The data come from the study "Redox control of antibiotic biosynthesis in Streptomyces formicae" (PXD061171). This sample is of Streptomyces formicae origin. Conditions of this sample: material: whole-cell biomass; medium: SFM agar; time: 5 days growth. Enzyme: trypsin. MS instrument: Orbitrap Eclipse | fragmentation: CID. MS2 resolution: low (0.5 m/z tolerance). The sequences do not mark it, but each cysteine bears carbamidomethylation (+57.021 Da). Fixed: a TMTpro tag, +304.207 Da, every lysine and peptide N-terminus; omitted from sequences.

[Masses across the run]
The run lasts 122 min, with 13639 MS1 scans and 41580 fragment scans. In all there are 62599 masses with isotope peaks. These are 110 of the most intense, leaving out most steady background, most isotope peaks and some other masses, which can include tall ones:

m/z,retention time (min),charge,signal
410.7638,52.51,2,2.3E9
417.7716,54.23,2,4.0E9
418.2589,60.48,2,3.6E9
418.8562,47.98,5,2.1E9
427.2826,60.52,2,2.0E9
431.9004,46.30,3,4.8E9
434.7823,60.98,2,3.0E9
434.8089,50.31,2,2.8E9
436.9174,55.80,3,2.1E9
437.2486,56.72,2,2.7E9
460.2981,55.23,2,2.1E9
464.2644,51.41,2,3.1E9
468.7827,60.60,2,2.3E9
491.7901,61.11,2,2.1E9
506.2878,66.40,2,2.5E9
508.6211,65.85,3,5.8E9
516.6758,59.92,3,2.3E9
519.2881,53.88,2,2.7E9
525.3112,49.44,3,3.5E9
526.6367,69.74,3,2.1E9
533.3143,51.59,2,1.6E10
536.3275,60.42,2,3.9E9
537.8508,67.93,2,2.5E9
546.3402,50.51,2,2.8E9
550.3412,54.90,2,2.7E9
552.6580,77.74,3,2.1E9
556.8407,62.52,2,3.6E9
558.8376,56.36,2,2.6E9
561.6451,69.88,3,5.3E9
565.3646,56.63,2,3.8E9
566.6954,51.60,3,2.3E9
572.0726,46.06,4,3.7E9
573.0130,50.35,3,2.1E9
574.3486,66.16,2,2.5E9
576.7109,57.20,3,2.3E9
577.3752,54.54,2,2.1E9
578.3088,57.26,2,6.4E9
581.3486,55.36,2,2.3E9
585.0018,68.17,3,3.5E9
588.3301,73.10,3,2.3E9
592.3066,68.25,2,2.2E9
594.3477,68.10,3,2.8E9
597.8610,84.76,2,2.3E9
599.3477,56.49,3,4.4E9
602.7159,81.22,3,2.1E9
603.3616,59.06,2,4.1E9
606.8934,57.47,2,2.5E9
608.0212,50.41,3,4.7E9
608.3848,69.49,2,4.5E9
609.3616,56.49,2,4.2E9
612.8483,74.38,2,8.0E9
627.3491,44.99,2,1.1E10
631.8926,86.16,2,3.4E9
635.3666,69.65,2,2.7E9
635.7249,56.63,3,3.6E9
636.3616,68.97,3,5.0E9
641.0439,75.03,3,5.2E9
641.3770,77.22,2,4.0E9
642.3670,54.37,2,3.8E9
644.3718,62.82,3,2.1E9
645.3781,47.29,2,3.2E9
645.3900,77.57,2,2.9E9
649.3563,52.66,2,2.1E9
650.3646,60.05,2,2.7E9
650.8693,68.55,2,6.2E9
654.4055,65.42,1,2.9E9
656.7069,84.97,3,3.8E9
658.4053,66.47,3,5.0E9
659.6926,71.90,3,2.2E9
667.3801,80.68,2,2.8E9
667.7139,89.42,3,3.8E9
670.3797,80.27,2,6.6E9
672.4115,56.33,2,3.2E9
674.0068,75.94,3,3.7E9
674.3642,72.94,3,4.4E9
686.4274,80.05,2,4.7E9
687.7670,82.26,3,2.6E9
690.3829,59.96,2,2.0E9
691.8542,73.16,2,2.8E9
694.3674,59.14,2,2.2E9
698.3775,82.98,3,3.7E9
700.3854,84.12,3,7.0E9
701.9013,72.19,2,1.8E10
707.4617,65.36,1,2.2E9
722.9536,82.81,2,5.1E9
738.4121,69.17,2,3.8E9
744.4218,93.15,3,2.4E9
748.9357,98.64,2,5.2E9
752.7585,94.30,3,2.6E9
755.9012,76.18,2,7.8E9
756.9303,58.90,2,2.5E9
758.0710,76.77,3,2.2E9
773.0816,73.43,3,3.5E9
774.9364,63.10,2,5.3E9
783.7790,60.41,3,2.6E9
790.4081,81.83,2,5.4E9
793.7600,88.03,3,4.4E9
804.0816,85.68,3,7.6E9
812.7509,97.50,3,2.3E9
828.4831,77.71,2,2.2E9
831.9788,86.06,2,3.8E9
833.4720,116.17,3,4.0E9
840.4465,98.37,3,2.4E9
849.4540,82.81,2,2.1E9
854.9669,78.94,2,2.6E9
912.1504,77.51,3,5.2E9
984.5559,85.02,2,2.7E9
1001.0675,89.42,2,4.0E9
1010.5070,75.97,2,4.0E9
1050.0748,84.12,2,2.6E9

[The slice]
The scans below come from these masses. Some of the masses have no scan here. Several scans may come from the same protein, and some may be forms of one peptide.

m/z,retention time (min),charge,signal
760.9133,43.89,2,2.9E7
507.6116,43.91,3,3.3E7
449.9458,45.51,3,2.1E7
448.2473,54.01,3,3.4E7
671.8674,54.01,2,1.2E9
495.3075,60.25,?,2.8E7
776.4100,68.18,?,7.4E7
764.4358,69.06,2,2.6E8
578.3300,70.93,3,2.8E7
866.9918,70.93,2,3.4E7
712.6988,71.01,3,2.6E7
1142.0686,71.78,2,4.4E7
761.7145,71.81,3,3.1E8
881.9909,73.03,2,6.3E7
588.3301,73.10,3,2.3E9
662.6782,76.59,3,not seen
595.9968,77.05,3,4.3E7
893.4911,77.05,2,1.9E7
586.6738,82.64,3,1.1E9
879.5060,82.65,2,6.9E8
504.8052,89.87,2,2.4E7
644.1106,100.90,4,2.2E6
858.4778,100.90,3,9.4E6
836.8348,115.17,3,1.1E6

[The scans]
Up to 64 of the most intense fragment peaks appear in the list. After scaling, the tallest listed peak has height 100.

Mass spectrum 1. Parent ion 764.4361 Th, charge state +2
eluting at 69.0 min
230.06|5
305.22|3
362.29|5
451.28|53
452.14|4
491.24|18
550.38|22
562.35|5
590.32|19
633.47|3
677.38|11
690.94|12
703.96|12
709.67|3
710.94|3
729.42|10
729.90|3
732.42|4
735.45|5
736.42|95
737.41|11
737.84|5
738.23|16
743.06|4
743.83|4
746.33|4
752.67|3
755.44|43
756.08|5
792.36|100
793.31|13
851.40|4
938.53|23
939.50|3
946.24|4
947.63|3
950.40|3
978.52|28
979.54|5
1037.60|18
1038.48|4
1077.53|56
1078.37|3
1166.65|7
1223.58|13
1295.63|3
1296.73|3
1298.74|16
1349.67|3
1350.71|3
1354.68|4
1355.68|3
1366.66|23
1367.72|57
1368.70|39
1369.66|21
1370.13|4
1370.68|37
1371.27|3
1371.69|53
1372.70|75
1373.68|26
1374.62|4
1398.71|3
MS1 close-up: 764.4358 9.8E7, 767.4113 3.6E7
Peak identities:
* 451.28 = y1 +K
* 550.38 = y2 +V
* 736.42 = y3 +W
* 851.40 = y4 +D
* 938.53 = y5 +S
* 1037.60 = y6 +V
* 1166.65 = y7 +E
* 362.29 = b1 +G
* 491.24 = b2 +E
* 590.32 = b3 +V
* 677.38 = b4 +S
* 792.36 = b5 +D
* 978.52 = b6 +W
* 1077.53 = b7 +V
* 562.35 = a3
* 950.40 = a6
* 755.44 = precursor-H2O^2+
* 452.14 = y1 M+1
* 737.41 = y3 M+1
* 793.31 = b5 M+1
* 939.50 = y5 M+1
* 979.54 = b6 M+1
* 1038.48 = y6 M+1
* 1078.37 = b7 M+1
Top candidate: GEVSDWVK (secure, 99%)
Source protein: Putative secreted protease (KY5_3060c, A0A291Q939)

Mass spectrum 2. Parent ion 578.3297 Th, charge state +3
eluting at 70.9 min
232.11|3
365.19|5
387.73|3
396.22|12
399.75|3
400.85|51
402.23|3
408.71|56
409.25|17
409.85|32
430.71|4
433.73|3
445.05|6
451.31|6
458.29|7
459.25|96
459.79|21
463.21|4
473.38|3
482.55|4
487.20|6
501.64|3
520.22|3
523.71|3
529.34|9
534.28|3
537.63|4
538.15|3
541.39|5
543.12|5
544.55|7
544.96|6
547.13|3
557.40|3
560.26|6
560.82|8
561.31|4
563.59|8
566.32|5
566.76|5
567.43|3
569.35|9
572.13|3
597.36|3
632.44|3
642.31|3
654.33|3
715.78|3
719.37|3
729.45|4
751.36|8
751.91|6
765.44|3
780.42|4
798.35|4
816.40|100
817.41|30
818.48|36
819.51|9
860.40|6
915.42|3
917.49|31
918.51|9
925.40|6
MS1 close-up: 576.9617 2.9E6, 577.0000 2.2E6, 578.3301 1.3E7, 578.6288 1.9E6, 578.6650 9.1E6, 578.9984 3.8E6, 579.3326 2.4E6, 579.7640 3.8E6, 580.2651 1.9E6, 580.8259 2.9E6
Peak identities:
* 232.11 = y2 +GR
* 402.23 = y4 +VA
* 719.37 = y7 +STE
* 816.40 = y8 +P
* 408.71 = y8^2+
* 915.42 = y9 +V
* 458.29 = y9^2+
* 818.48 = b5
* 917.49 = b6 +V
* 459.25 = b6^2+
* 529.34 = b2-H2O
* 729.45 = b4-H2O
* 817.41 = y8 M+1
* 819.51 = b5 M+1
* 918.51 = b6 M+1
Top candidate: IELSAVPSTEVAGR (secure, 99%)
Source protein: histidine kinase (KY5_5722c, A0A291QG21)

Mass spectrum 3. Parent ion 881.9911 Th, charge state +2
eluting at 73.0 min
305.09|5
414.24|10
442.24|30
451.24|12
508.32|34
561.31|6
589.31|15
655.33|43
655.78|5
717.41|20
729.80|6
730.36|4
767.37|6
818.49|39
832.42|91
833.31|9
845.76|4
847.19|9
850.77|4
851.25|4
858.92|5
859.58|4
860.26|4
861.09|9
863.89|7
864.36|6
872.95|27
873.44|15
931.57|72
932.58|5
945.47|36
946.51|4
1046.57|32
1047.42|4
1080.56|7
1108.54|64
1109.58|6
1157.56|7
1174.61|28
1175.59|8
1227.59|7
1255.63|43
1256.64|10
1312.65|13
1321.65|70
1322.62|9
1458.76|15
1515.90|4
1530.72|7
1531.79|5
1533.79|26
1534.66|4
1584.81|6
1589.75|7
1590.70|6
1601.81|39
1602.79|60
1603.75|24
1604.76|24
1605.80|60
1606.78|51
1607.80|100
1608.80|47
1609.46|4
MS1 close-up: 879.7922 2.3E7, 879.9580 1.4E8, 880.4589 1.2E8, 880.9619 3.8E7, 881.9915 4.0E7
Peak identities:
* 451.24 = y1 +K
* 508.32 = y2 +G
* 655.33 = y3 +F
* 818.49 = y4 +Y
* 931.57 = y5 +L
* 1046.57 = y6 +D
* 1174.61 = y7 +Q
* 1321.65 = y8 +F
* 442.24 = b1 +H
* 589.31 = b2 +F
* 717.41 = b3 +Q
* 832.42 = b4 +D
* 945.47 = b5 +L
* 1108.54 = b6 +Y
* 1255.63 = b7 +F
* 1312.65 = b8 +G
* 1157.56 = y7-NH3
* 414.24 = a1
* 561.31 = a2
* 1080.56 = a6
* 1227.59 = a7
* 872.95 = precursor-H2O^2+
* 833.31 = b4 M+1
* 932.58 = y5 M+1
* 946.51 = b5 M+1
* 1047.42 = y6 M+1
* 1109.58 = b6 M+1
* 1175.59 = y7 M+1
* 1256.64 = b7 M+1
* 1322.62 = y8 M+1
Top candidate: HFQDLYFGK (secure, 99%)
Source protein: Putative secreted protease (KY5_3060c, A0A291Q939)

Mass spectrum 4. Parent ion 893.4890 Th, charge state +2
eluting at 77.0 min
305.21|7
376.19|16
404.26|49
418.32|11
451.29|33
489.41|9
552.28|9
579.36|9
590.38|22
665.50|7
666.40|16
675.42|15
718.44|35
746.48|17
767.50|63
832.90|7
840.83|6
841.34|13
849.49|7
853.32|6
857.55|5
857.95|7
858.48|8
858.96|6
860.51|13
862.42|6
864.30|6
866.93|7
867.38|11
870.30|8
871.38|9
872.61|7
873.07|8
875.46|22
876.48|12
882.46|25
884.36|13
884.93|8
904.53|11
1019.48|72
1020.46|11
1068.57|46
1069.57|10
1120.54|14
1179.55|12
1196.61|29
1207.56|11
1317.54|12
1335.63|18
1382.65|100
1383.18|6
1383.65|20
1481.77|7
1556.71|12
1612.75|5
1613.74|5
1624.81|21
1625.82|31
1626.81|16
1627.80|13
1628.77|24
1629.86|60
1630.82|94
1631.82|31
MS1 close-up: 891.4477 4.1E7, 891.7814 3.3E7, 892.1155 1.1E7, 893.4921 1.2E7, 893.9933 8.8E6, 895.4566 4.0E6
Peak identities:
* 451.29 = y1 +K
* 579.36 = y2 +Q
* 666.40 = y3 +S
* 767.50 = y4 +T
* 882.46 = y5 +D
* 1068.57 = y6 +W
* 1196.61 = y7 +Q
* 1382.65 = y8 +W
* 404.26 = b1 +V
* 590.38 = b2 +W
* 718.44 = b3 +Q
* 904.53 = b4 +W
* 1019.48 = b5 +D
* 1120.54 = b6 +T
* 1207.56 = b7 +S
* 1335.63 = b8 +Q
* 864.30 = y5-H2O
* 1317.54 = b8-H2O
* 376.19 = a1
* 1179.55 = y7-NH3 or a7
* 884.36 = precursor-H2O^2+
* 1020.46 = b5 M+1
* 1069.57 = y6 M+1
Top candidate: VWQWDTSQK (secure, 99%)
Source protein: Putative secreted protease (KY5_3060c, A0A291Q939)

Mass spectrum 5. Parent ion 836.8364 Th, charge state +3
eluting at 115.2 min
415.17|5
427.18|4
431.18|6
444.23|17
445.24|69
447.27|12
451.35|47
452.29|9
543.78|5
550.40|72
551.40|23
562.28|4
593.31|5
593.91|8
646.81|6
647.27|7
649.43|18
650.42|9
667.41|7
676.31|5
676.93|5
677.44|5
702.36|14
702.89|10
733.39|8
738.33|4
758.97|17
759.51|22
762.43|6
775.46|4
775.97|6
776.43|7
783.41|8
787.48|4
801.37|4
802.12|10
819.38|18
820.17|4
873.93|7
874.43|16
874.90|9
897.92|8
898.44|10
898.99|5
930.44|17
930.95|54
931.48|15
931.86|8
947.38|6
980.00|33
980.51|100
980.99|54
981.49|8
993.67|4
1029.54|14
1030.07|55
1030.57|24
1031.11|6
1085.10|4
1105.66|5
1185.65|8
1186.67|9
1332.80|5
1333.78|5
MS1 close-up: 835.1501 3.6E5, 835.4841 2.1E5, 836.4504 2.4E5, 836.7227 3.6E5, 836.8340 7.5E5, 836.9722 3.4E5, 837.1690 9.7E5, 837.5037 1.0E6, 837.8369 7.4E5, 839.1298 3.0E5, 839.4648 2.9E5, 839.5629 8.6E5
Peak identities:
* 451.35 = y1 +K
* 550.40 = y2 +V
* 649.43 = y3 +V
* 762.43 = y4 +L
* 1105.66 = y7 +LDD
* 897.92 = y14^2+
* 1185.65 = b9
* 593.31 = b9^2+
* 1332.80 = b10 +F
* 702.36 = b11^2+ +A
* 758.97 = b12^2+ +L
* 874.43 = b14^2+ +DD
* 930.95 = b15^2+ +L
* 980.51 = b16^2+ +V
* 1030.07 = b17^2+ +V
* 452.29 = y1 M+1
* 551.40 = y2 M+1
* 650.42 = y3 M+1
Top candidate: LLALGENAVFALDDLVVK (probable, 90%)
Source protein: Aminoglycoside phosphotransferase domain-containing protein (KY5_6316c, A0A291QIM6)

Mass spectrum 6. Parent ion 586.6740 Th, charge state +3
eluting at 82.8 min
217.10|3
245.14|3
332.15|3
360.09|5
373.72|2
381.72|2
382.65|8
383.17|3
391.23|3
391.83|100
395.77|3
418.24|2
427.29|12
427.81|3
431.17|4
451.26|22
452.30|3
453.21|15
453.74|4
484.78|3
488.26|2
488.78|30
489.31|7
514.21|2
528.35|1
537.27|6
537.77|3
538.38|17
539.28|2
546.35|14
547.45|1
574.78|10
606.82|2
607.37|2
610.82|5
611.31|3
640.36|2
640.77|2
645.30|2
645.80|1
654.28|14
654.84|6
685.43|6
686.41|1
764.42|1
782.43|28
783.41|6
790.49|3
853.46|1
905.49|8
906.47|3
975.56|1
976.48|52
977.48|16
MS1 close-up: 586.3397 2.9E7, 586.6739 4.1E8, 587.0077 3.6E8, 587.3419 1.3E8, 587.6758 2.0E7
Peak identities:
* 451.26 = y1 +K
* 538.38 = y2 +S
* 685.43 = y3 +F
* 782.43 = y4 +P
* 391.83 = y4^2+
* 853.46 = y5 +A
* 427.29 = y5^2+
* 484.78 = y6^2+ +D
* 418.24 = b1 +I
* 546.35 = b2 +Q
* 790.49 = b4 +PF
* 905.49 = b5 +D
* 453.21 = b5^2+
* 976.48 = b6 +A
* 488.78 = b6^2+
* 537.27 = b7^2+ +P
* 610.82 = b8^2+ +F
* 654.28 = b9^2+ +S
* 452.30 = y1 M+1
* 539.28 = y2 M+1
* 547.45 = b2 M+1
* 686.41 = y3 M+1
* 783.41 = y4 M+1
* 906.47 = b5 M+1
* 977.48 = b6 M+1
Top candidate: IQPFDAPFSK (secure, 99%)
Source protein: Putative secreted protease (KY5_3060c, A0A291Q939)

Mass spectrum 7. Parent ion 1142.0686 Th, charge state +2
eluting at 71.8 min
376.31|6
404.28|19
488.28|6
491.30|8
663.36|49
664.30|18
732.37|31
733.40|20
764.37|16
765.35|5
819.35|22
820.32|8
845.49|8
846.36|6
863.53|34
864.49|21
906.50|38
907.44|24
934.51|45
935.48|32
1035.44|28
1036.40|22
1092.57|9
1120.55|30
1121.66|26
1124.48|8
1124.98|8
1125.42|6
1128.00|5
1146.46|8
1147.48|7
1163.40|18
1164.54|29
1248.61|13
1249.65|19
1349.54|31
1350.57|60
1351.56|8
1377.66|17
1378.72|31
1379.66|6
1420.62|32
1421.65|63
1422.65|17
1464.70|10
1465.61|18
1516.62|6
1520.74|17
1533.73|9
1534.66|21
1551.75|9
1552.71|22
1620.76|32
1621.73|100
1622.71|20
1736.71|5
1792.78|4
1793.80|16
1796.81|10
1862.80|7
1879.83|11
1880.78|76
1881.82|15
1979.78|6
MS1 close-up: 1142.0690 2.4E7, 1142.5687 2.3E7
Peak identities:
* 488.28 = y4
* 732.37 = y6 +PF
* 819.35 = y7 +S
* 906.50 = y8 +S
* 1035.44 = y9 +E
* 1163.40 = y10 +Q
* 1349.54 = y11 +W
* 1420.62 = y12 +A
* 1620.76 = y14 +TV
* 1792.78 = y16 +GD
* 1879.83 = y17 +S
* 404.28 = b1 +V
* 491.30 = b2 +S
* 663.36 = b4 +GD
* 764.37 = b5 +T
* 863.53 = b6 +V
* 934.51 = b7 +A
* 1120.55 = b8 +W
* 1248.61 = b9 +Q
* 1377.66 = b10 +E
* 1464.70 = b11 +S
* 1551.75 = b12 +S
* 1146.46 = y10-NH3
* 1862.80 = y17-NH3
* 845.49 = b6-H2O
* 1533.73 = b12-H2O
* 1534.66 = b12-NH3
* 376.31 = a1
* 1092.57 = a8
* 664.30 = b4 M+1
* 765.35 = b5 M+1
* 820.32 = y7 M+1
* 864.49 = b6 M+1
* 907.44 = y8 M+1
* 935.48 = b7 M+1
* 1036.40 = y9 M+1
* 1121.66 = b8 M+1
* 1147.48 = y10-NH3 M+1
Top candidate: VSGDTVAWQESSPFGQQR (secure, 99%)
Source protein: Zinc metalloproteinase / aureolysin (KY5_6977c, A0A291QKM1)

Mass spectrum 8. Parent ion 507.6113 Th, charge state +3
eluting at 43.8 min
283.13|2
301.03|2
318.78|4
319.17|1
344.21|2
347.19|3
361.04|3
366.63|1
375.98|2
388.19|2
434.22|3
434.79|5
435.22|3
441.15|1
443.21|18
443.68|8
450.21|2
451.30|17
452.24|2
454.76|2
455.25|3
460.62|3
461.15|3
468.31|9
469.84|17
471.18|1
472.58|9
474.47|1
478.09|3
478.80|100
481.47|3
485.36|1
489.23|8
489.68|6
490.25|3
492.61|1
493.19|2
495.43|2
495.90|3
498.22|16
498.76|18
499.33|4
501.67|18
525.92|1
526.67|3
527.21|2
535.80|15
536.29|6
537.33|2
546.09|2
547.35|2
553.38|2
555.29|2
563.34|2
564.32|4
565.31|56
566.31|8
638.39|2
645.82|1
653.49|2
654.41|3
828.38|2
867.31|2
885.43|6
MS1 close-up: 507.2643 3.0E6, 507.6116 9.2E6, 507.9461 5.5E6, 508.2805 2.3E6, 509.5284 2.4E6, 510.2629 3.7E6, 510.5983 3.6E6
Peak identities:
* 451.30 = y1 +K
* 565.31 = y3 +GG
* 347.19 = y5^2+ +GA
* 468.31 = b1 +Y
* 555.29 = b2 +S
* 885.43 = b6
* 443.21 = b6^2+
* 478.80 = b7^2+ +A
* 535.80 = b9^2+ +GG
* 638.39 = b3-H2O
* 469.84 = b7-H2O^2+
* 498.22 = b8-H2O^2+
* 501.67 = precursor-H2O^3+
* 452.24 = y1 M+1
* 566.31 = y3 M+1
Top candidate: YSTDGGAGGK (secure, 99%)
Source protein: Putative secreted protease (KY5_3060c, A0A291Q939)

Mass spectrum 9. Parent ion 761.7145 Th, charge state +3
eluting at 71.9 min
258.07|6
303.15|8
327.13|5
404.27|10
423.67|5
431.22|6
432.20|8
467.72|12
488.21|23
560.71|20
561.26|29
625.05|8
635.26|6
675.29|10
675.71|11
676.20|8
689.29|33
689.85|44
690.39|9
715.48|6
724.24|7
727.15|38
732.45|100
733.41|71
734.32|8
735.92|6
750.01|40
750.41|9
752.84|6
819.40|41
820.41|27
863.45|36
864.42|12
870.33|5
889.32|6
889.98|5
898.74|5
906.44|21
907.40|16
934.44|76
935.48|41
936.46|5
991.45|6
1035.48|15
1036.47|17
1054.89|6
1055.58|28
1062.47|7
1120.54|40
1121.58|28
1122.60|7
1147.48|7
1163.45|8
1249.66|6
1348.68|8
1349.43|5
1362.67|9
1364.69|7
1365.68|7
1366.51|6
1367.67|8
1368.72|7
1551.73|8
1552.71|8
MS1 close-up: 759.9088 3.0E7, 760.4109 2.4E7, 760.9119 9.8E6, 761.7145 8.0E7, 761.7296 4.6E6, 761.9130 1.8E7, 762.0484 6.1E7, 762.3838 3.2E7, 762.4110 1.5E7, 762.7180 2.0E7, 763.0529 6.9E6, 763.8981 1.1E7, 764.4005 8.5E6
The same neutral mass as scan 7, at another charge and at about the same time. Shared peaks include that scan's b8, b12, y4, y6, y7, y8, y9 and y10.
Peak identities:
* 303.15 = y2 +QR
* 431.22 = y3 +Q
* 488.21 = y4 +G
* 635.26 = y5 +F
* 732.45 = y6 +P
* 819.40 = y7 +S
* 906.44 = y8 +S
* 1035.48 = y9 +E
* 1163.45 = y10 +Q
* 675.71 = y11^2+ +W
* 404.27 = b1 +V
* 863.45 = b6
* 934.44 = b7 +A
* 467.72 = b7^2+
* 1120.54 = b8 +W
* 561.26 = b8^2+
* 625.05 = b9^2+ +Q
* 689.85 = b10^2+ +E
* 1551.73 = b12 +SS
* 820.41 = y7 M+1
* 864.42 = b6 M+1
* 907.40 = y8 M+1
* 935.48 = b7 M+1
* 1121.58 = b8 M+1
* 1552.71 = b12 M+1
Top candidate: VSGDTVAWQESSPFGQQR (secure, 99%)
Source protein: Zinc metalloproteinase / aureolysin (KY5_6977c, A0A291QKM1)

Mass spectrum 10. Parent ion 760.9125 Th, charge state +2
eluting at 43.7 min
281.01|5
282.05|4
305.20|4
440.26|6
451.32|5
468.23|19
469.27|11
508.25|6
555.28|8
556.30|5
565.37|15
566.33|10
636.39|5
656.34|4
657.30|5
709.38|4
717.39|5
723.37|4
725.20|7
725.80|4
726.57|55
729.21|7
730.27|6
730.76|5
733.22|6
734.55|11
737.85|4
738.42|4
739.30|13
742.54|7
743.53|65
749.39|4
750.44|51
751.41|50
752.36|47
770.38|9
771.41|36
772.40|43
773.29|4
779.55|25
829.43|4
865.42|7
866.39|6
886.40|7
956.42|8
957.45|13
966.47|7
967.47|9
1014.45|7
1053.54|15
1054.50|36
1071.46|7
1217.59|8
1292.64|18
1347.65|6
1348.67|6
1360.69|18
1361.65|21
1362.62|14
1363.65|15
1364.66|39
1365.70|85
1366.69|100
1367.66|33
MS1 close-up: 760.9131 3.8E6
The same neutral mass as scan 8, in a different charge state and at about the same time. The peaks in common include that scan's b1, b2, y1 and y3.
Peak identities:
* 451.32 = y1 +K
* 508.25 = y2 +G
* 565.37 = y3 +G
* 636.39 = y4 +A
* 750.44 = y6 +GG
* 865.42 = y7 +D
* 966.47 = y8 +T
* 1053.54 = y9 +S
* 468.23 = b1 +Y
* 555.28 = b2 +S
* 656.34 = b3 +T
* 771.41 = b4 +D
* 956.42 = b7 +GGA
* 440.26 = a1
Top candidate: YSTDGGAGGK (secure, 99%)
Source protein: Putative secreted protease (KY5_3060c, A0A291Q939)

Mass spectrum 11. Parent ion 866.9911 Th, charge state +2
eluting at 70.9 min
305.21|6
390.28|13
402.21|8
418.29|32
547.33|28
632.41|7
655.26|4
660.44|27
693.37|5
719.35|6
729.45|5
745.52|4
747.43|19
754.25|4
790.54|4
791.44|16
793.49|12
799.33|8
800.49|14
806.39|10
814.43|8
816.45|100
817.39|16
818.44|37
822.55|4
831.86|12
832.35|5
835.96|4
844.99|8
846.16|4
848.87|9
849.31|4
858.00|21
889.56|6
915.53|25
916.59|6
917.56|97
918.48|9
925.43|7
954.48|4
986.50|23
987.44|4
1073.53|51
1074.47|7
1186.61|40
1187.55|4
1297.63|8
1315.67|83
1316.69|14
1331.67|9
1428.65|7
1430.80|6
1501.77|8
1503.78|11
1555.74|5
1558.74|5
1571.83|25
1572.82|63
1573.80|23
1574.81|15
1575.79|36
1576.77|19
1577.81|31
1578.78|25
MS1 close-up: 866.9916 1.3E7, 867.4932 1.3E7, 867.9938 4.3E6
The same neutral mass as scan 2, at another charge and at about the same time. Recurring here: that scan's b5, b6, y4, y7, y8 and y9.
Peak identities:
* 402.21 = y4
* 719.35 = y7 +STE
* 816.45 = y8 +P
* 915.53 = y9 +V
* 986.50 = y10 +A
* 1073.53 = y11 +S
* 1186.61 = y12 +L
* 1315.67 = y13 +E
* 418.29 = b1 +I
* 547.33 = b2 +E
* 660.44 = b3 +L
* 747.43 = b4 +S
* 818.44 = b5 +A
* 917.56 = b6 +V
* 1331.67 = b10
* 1430.80 = b11 +V
* 1501.77 = b12 +A
* 1558.74 = b13 +G
* 799.33 = y8-NH3
* 1297.63 = y13-H2O
* 729.45 = b4-H2O
* 800.49 = b5-H2O
* 390.28 = a1
* 790.54 = a5
* 889.56 = a6
* 858.00 = precursor-H2O^2+
* 817.39 = y8 M+1
* 916.59 = y9 M+1
* 918.48 = b6 M+1
* 987.44 = y10 M+1
* 1074.47 = y11 M+1
* 1187.55 = y12 M+1
* 1316.69 = y13 M+1
Top candidate: IELSAVPSTEVAGR (secure, 99%)
Source protein: histidine kinase (KY5_5722c, A0A291QG21)

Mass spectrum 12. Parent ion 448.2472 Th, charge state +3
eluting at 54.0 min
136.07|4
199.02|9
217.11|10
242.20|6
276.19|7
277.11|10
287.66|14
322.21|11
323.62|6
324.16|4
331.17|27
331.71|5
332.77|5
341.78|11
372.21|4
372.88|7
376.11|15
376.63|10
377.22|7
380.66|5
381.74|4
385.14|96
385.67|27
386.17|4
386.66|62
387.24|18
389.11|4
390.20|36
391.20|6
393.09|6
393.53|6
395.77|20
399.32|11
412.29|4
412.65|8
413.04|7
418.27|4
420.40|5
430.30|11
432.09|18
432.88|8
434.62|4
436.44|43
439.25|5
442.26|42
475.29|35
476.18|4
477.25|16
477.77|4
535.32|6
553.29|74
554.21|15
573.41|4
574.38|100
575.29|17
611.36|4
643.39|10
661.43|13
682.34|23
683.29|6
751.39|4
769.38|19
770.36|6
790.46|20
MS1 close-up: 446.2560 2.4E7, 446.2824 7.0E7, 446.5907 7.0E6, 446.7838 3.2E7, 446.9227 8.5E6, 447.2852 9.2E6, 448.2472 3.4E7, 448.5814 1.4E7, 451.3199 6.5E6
Peak identities:
* 276.19 = y2 +TR
* 390.20 = y3 +N
* 553.29 = y4 +Y
* 277.11 = y4^2+
* 682.34 = y5 +E
* 341.78 = y5^2+
* 769.38 = y6 +S
* 385.14 = y6^2+
* 434.62 = y7^2+ +V
* 418.27 = b1 +L
* 475.29 = b2 +G
* 574.38 = b3 +V
* 287.66 = b3^2+
* 661.43 = b4 +S
* 331.17 = b4^2+
* 790.46 = b5 +E
* 395.77 = b5^2+
* 477.25 = b6^2+ +Y
* 372.21 = y3-H2O
* 643.39 = b4-H2O
* 322.21 = b4-H2O^2+
* 386.66 = b5-H2O^2+
* 442.26 = precursor-H2O^3+
* 136.07 = imm(Y)
* 391.20 = y3 M+1
* 476.18 = b2 M+1
* 554.21 = y4 M+1
* 575.29 = b3 M+1
* 683.29 = y5 M+1
* 770.36 = y6 M+1
Top candidate: LGVSEYNTR (secure, 99%)
Source protein: Putative secreted protease (KY5_3060c, A0A291Q939)

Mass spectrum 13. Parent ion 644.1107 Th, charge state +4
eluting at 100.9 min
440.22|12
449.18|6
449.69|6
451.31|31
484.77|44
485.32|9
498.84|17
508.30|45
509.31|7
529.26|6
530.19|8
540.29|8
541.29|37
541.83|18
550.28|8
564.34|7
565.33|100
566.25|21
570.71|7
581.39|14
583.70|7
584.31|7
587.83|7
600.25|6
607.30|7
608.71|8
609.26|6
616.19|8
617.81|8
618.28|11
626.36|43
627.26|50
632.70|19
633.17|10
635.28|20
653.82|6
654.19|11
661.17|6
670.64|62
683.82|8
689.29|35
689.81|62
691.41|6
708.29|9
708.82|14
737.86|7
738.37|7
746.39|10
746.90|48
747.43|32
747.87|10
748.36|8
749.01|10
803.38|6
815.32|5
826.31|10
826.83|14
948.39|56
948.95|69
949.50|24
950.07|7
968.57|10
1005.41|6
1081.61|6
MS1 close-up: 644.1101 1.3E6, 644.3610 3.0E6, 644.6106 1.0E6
Peak identities:
* 451.31 = y1 +K
* 508.30 = y2 +G
* 565.33 = y3 +G
* 654.19 = y9^2+
* 746.90 = y10^2+ +W
* 803.38 = y11^2+ +L
* 968.57 = b7
* 1081.61 = b8 +L
* 826.83 = b12^2+
* 948.95 = b14^2+ +ED
* 509.31 = y2 M+1
* 566.25 = y3 M+1
Top candidate: STIFSGALWDIREDLGGK (secure, 99%)
Source protein: Zinc metalloproteinase / aureolysin (KY5_6977c, A0A291QKM1)

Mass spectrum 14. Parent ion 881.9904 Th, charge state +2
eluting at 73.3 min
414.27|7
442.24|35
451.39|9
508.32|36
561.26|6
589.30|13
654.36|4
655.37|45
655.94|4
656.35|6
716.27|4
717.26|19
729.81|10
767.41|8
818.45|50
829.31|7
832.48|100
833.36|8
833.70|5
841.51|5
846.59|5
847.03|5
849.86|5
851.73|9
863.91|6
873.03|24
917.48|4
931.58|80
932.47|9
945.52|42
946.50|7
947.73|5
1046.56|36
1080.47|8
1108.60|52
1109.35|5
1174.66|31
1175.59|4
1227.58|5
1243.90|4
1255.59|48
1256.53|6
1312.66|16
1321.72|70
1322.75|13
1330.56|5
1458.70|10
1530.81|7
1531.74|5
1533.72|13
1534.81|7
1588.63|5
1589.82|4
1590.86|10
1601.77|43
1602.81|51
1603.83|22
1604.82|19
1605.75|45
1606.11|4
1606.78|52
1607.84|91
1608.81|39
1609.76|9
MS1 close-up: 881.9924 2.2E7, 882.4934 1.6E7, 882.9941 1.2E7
Same precursor as scan 3 and at about the same time. Recurring here: that scan's y1, y2, y3, y4, y5, y6, y7 and y8.
Peak identities:
* 451.39 = y1 +K
* 508.32 = y2 +G
* 655.37 = y3 +F
* 818.45 = y4 +Y
* 931.58 = y5 +L
* 1046.56 = y6 +D
* 1174.66 = y7 +Q
* 1321.72 = y8 +F
* 442.24 = b1 +H
* 589.30 = b2 +F
* 717.26 = b3 +Q
* 832.48 = b4 +D
* 945.52 = b5 +L
* 1108.60 = b6 +Y
* 1255.59 = b7 +F
* 1312.66 = b8 +G
* 414.27 = a1
* 561.26 = a2
* 917.48 = a5
* 1080.47 = a6
* 1227.58 = a7
* 873.03 = precursor-H2O^2+
* 833.36 = b4 M+1
* 932.47 = y5 M+1
* 946.50 = b5 M+1
* 1175.59 = y7 M+1
* 1256.53 = b7 M+1
* 1322.75 = y8 M+1
Top candidate: HFQDLYFGK (secure, 99%)
Source protein: Putative secreted protease (KY5_3060c, A0A291Q939)

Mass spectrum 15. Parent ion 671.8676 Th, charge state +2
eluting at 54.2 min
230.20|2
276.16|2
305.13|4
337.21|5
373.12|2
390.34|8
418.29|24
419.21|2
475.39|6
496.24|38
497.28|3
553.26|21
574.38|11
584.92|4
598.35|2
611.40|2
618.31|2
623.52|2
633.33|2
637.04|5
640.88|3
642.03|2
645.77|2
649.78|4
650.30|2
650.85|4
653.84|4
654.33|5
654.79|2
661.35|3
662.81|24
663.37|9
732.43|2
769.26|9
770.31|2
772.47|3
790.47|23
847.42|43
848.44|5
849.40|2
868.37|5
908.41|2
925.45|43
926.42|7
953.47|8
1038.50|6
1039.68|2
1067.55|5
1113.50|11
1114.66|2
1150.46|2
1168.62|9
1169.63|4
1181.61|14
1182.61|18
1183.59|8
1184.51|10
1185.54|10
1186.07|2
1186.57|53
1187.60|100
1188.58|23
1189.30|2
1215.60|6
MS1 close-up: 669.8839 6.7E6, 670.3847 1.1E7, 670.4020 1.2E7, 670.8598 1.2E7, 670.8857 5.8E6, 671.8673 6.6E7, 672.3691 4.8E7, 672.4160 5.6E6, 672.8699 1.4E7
The same neutral mass as scan 12, at another charge and at about the same time. Shared peaks include that scan's b1, b2, b3, b4, b5, y2, y4 and y6.
Peak identities:
* 276.16 = y2 +TR
* 553.26 = y4 +YN
* 769.26 = y6 +SE
* 868.37 = y7 +V
* 925.45 = y8 +G
* 418.29 = b1 +L
* 475.39 = b2 +G
* 574.38 = b3 +V
* 661.35 = b4 +S
* 790.47 = b5 +E
* 953.47 = b6 +Y
* 1067.55 = b7 +N
* 1168.62 = b8 +T
* 373.12 = y3-NH3
* 908.41 = y8-NH3
* 772.47 = b5-H2O
* 662.81 = precursor-H2O^2+
* 419.21 = b1 M+1
* 770.31 = y6 M+1
* 926.42 = y8 M+1
* 1169.63 = b8 M+1
Top candidate: LGVSEYNTR (secure, 99%)
Source protein: Putative secreted protease (KY5_3060c, A0A291Q939)

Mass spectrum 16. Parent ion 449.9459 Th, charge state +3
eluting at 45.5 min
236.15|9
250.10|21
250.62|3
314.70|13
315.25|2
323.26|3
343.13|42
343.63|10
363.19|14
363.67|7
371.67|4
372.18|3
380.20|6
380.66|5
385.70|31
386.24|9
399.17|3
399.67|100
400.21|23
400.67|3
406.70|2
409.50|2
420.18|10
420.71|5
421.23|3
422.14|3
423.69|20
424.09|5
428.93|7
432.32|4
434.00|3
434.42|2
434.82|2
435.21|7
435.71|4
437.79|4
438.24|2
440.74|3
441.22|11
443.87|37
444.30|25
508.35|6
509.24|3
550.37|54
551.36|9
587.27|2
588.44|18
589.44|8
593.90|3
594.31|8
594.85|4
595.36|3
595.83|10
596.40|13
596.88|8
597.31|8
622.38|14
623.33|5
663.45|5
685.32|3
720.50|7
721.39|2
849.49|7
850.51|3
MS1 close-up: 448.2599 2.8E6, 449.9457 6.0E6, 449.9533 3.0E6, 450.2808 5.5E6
Peak identities:
* 550.37 = y2 +VK
* 663.45 = y3 +I
* 720.50 = y4 +G
* 420.18 = b1 +D
* 314.70 = b3^2+ +AH
* 685.32 = b4 +G
* 343.13 = b4^2+
* 399.67 = b5^2+ +I
* 443.87 = precursor-H2O^3+
* 551.36 = y2 M+1
* 721.39 = y4 M+1
Top candidate: DAHGIVK (probable, 95%)
Source protein: Zinc metalloproteinase / aureolysin (KY5_6977c, A0A291QKM1)

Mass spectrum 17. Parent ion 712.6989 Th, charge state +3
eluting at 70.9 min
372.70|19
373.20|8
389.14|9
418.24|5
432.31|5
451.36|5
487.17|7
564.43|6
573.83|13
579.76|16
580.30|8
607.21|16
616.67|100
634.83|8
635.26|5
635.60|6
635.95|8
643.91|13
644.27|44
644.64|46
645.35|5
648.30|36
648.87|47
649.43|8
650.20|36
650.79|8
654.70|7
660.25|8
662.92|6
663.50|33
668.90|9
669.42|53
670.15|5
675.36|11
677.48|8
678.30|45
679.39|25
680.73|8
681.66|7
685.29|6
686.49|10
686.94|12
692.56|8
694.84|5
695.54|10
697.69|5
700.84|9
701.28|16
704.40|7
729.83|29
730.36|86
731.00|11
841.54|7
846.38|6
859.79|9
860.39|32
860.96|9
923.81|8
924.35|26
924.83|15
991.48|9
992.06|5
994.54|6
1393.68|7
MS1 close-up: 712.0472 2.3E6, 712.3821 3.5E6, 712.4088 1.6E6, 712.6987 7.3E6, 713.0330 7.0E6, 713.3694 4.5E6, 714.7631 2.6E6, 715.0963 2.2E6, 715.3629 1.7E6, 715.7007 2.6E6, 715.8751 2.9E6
Peak identities:
* 418.24 = y4
* 678.30 = y6 +PY
* 841.54 = y7 +Y
* 372.70 = b4^2+
* 579.76 = b7^2+ +WVE
* 648.30 = b8^2+ +H
* 730.36 = b9^2+ +Y
* 860.39 = b11^2+ +PY
* 573.83 = b11^3+
* 924.35 = b12^2+ +Q
* 616.67 = b12^3+
* 650.20 = b13^3+ +T
* 669.42 = b14^3+ +G
* 660.25 = y6-H2O
* 679.39 = y6 M+1
Top candidate: ARPDWVEHYPYQTGL (uncertain, 60%)
Source protein: Putative secreted protease (KY5_3060c, A0A291Q939), if the peptide is right

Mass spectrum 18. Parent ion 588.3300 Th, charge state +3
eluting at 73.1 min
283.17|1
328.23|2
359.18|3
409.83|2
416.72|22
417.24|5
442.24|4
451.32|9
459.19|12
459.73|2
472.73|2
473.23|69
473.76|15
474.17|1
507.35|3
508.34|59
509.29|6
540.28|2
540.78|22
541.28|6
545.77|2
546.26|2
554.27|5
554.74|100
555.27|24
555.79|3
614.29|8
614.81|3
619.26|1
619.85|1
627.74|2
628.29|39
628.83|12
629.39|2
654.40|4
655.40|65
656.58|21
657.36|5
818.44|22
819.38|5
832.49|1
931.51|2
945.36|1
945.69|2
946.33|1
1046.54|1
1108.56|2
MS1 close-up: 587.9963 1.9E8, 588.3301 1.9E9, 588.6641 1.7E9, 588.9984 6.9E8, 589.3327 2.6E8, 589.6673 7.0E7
Same neutral mass as scan 3, at another charge and at about the same time. Shared peaks include scan 3's b4, b6, y1, y2, y3, y4, y5 and y6.
Peak identities:
* 451.32 = y1 +K
* 508.34 = y2 +G
* 655.40 = y3 +F
* 328.23 = y3^2+
* 818.44 = y4 +Y
* 931.51 = y5 +L
* 1046.54 = y6 +D
* 442.24 = b1 +H
* 359.18 = b3^2+ +FQ
* 832.49 = b4 +D
* 416.72 = b4^2+
* 473.23 = b5^2+ +L
* 1108.56 = b6 +Y
* 554.74 = b6^2+
* 628.29 = b7^2+ +F
* 545.77 = b6-H2O^2+
* 509.29 = y2 M+1
* 656.58 = y3 M+1
* 819.38 = y4 M+1
Top candidate: HFQDLYFGK (secure, 99%)
Source protein: Putative secreted protease (KY5_3060c, A0A291Q939)

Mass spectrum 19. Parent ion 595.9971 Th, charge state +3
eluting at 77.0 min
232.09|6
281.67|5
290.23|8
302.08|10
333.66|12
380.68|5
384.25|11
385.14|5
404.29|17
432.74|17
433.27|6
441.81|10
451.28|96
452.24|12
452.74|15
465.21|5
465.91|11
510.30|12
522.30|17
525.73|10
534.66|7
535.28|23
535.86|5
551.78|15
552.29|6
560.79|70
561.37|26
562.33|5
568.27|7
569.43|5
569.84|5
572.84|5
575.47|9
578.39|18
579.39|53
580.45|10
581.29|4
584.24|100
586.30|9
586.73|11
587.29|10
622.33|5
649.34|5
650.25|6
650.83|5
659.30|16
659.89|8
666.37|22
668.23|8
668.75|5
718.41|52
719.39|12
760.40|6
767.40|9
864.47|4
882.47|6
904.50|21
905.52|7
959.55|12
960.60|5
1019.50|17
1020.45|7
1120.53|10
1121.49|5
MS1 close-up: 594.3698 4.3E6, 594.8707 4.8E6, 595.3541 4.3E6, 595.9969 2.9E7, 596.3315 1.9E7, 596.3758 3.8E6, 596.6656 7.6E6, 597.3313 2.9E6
The same neutral mass as scan 4, in a different charge state and at about the same time. The peaks in common include that scan's b4, b5, b6, y1, y2, y3, y4 and y5.
Peak identities:
* 451.28 = y1 +K
* 579.39 = y2 +Q
* 290.23 = y2^2+
* 666.37 = y3 +S
* 333.66 = y3^2+
* 767.40 = y4 +T
* 384.25 = y4^2+
* 882.47 = y5 +D
* 441.81 = y5^2+
* 535.28 = y6^2+ +W
* 404.29 = b1 +V
* 718.41 = b3 +WQ
* 904.50 = b4 +W
* 452.74 = b4^2+
* 1019.50 = b5 +D
* 510.30 = b5^2+
* 1120.53 = b6 +T
* 560.79 = b6^2+
* 668.23 = b8^2+ +SQ
* 649.34 = y3-NH3
* 864.47 = y5-H2O
* 432.74 = y5-H2O^2+
* 525.73 = y6-H2O^2+
* 551.78 = b6-H2O^2+
* 659.30 = b8-H2O^2+
* 452.24 = y1 M+1
* 580.45 = y2 M+1
* 719.39 = b3 M+1
* 905.52 = b4 M+1
* 1020.45 = b5 M+1
* 1121.49 = b6 M+1
Top candidate: VWQWDTSQK (secure, 99%)
Source protein: Putative secreted protease (KY5_3060c, A0A291Q939)

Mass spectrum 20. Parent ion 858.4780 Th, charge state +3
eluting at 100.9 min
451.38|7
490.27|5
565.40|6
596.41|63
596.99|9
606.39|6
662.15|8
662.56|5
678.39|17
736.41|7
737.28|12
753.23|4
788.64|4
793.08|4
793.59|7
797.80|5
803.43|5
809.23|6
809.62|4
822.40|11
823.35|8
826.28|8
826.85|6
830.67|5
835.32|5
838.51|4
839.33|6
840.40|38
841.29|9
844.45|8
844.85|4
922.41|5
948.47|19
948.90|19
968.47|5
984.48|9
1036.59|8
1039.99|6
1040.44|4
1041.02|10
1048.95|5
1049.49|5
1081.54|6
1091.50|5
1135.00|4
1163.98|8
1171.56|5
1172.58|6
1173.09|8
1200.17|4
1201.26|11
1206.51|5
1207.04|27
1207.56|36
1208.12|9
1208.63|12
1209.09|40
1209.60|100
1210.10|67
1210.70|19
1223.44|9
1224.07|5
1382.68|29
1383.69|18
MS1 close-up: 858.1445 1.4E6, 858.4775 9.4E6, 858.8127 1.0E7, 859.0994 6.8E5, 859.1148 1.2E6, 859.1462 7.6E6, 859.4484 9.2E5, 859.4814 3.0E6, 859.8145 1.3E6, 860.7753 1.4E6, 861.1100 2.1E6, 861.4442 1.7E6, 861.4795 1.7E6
The same neutral mass as scan 13, at another charge and at about the same time. The peaks in common include scan 13's b7, b8, b14^2+, y1, y3 and y11^2+.
Peak identities:
* 451.38 = y1 +K
* 565.40 = y3 +GG
* 678.39 = y4 +L
* 793.59 = y5 +D
* 922.41 = y6 +E
* 596.41 = y8^2+ +IR
* 803.43 = y11^2+ +LWD
* 984.48 = y15^2+
* 1041.02 = y16^2+ +I
* 1091.50 = y17^2+ +T
* 606.39 = b3 +STI
* 840.40 = b5 +FS
* 968.47 = b7 +GA
* 1081.54 = b8 +L
* 1382.68 = b10 +WD
* 826.28 = b12^2+ +IR
* 948.90 = b14^2+ +ED
* 490.27 = y2-H2O
* 822.40 = b5-H2O
* 841.29 = b5 M+1
* 1383.69 = b10 M+1
Top candidate: STIFSGALWDIREDLGGK (secure, 99%)
Source protein: Zinc metalloproteinase / aureolysin (KY5_6977c, A0A291QKM1)

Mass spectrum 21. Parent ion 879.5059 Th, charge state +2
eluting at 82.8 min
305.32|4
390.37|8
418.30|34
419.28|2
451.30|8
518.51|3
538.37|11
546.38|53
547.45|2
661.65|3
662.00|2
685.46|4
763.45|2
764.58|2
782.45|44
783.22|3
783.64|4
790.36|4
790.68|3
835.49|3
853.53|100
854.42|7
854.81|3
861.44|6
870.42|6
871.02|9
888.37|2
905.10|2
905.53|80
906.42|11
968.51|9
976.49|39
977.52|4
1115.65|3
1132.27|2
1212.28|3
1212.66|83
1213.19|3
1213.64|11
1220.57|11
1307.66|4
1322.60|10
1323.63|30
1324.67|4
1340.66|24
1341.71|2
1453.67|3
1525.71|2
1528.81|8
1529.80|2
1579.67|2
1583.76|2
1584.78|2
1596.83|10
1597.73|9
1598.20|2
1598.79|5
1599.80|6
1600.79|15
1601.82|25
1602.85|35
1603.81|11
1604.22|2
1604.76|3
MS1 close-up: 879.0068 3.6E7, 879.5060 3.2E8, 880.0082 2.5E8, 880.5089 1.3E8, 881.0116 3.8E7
The same neutral mass as scan 6, in a different charge state and at about the same time. The peaks in common include that scan's b4, b5, b6, y1, y2, y3, y4 and y5.
Peak identities:
* 451.30 = y1 +K
* 538.37 = y2 +S
* 685.46 = y3 +F
* 782.45 = y4 +P
* 853.53 = y5 +A
* 968.51 = y6 +D
* 1115.65 = y7 +F
* 1212.66 = y8 +P
* 1340.66 = y9 +Q
* 418.30 = b1 +I
* 546.38 = b2 +Q
* 790.36 = b4 +PF
* 905.53 = b5 +D
* 976.49 = b6 +A
* 1220.57 = b8 +PF
* 1307.66 = b9 +S
* 835.49 = y5-H2O
* 1322.60 = y9-H2O
* 1323.63 = y9-NH3
* 390.37 = a1
* 870.42 = precursor-H2O^2+
* 419.28 = b1 M+1
* 547.45 = b2 M+1
* 854.42 = y5 M+1
* 906.42 = b5 M+1
* 977.52 = b6 M+1
* 1324.67 = y9-NH3 M+1
* 1341.71 = y9 M+1
Top candidate: IQPFDAPFSK (secure, 99%)
Source protein: Putative secreted protease (KY5_3060c, A0A291Q939)

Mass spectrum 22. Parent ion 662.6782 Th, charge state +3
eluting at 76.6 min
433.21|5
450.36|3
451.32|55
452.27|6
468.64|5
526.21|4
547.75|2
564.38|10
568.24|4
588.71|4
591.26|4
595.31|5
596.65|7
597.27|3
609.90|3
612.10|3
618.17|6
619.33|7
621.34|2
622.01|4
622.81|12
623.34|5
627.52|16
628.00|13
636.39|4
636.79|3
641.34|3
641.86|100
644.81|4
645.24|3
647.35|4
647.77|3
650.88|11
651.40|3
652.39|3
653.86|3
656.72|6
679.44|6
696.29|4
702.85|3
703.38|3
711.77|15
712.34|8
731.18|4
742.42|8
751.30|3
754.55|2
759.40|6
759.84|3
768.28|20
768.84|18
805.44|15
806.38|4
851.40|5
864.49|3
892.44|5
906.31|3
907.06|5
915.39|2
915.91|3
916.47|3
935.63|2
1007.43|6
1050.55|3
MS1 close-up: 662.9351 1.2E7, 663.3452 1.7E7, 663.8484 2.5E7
Peak identities:
* 451.32 = y1 +K
* 564.38 = y2 +L
* 679.44 = y3 +D
* 851.40 = y5 +GD
* 547.75 = y7^2+ +DQ
* 433.21 = b1 +Q
* 619.33 = b2 +W
* 805.44 = b3 +W
* 892.44 = b4 +S
* 1007.43 = b5 +D
* 711.77 = b9^2+
* 768.28 = b10^2+ or y10-H2O^2+
* 452.27 = y1 M+1
* 806.38 = b3 M+1
Top candidate: QWWSDQGDDLK (secure, 99%)
Source protein: Putative secreted protease (KY5_3060c, A0A291Q939)

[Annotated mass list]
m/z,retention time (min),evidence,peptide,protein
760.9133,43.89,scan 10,YSTDGGAGGK,Putative secreted protease (A0A291Q939)
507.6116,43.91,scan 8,YSTDGGAGGK,Putative secreted protease (A0A291Q939)
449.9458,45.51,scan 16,DAHGIVK,Zinc metalloproteinase / aureolysin (A0A291QKM1)
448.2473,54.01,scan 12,LGVSEYNTR,Putative secreted protease (A0A291Q939)
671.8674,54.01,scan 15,LGVSEYNTR,Putative secreted protease (A0A291Q939)
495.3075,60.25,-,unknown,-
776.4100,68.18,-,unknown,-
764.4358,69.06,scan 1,GEVSDWVK,Putative secreted protease (A0A291Q939)
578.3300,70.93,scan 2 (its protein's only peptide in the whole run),IELSAVPSTEVAGR,histidine kinase (A0A291QG21) (rests on one peptide)
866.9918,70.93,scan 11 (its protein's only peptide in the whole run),IELSAVPSTEVAGR,histidine kinase (A0A291QG21) (rests on one peptide)
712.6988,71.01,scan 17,ARPDWVEHYPYQTGL (uncertain),"Putative secreted protease (A0A291Q939), if the peptide is right"
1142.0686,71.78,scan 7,VSGDTVAWQESSPFGQQR,Zinc metalloproteinase / aureolysin (A0A291QKM1)
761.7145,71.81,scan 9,VSGDTVAWQESSPFGQQR,Zinc metalloproteinase / aureolysin (A0A291QKM1)
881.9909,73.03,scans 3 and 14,HFQDLYFGK,Putative secreted protease (A0A291Q939)
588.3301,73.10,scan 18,HFQDLYFGK,Putative secreted protease (A0A291Q939)
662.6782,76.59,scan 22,QWWSDQGDDLK,Putative secreted protease (A0A291Q939)
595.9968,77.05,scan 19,VWQWDTSQK,Putative secreted protease (A0A291Q939)
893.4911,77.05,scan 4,VWQWDTSQK,Putative secreted protease (A0A291Q939)
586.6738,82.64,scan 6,IQPFDAPFSK,Putative secreted protease (A0A291Q939)
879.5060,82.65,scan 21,IQPFDAPFSK,Putative secreted protease (A0A291Q939)
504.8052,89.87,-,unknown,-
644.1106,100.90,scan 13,STIFSGALWDIREDLGGK,Zinc metalloproteinase / aureolysin (A0A291QKM1)
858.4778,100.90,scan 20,STIFSGALWDIREDLGGK,Zinc metalloproteinase / aureolysin (A0A291QKM1)
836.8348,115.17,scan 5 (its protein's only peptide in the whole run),LLALGENAVFALDDLVVK,Aminoglycoside phosphotransferase domain-containing protein (A0A291QIM6) (rests on one peptide)

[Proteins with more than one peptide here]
- Scans 1, 3, 4, 6, 8, 10, 12, 14, 15, 18, 19, 21 and 22: 7 peptides of Putative secreted protease (KY5_3060c, A0A291Q939). These scans cover residues 175-183, 211-218, 441-449, 476-486, 580-589, 678-686 and 721-730 of its 803 residues. Scan 17 may belong here too.
- Scans 7, 9, 13, 16 and 20: 3 peptides of Zinc metalloproteinase / aureolysin (KY5_6977c, A0A291QKM1). These scans cover residues 545-562, 611-617 and 732-749 of its 951 residues.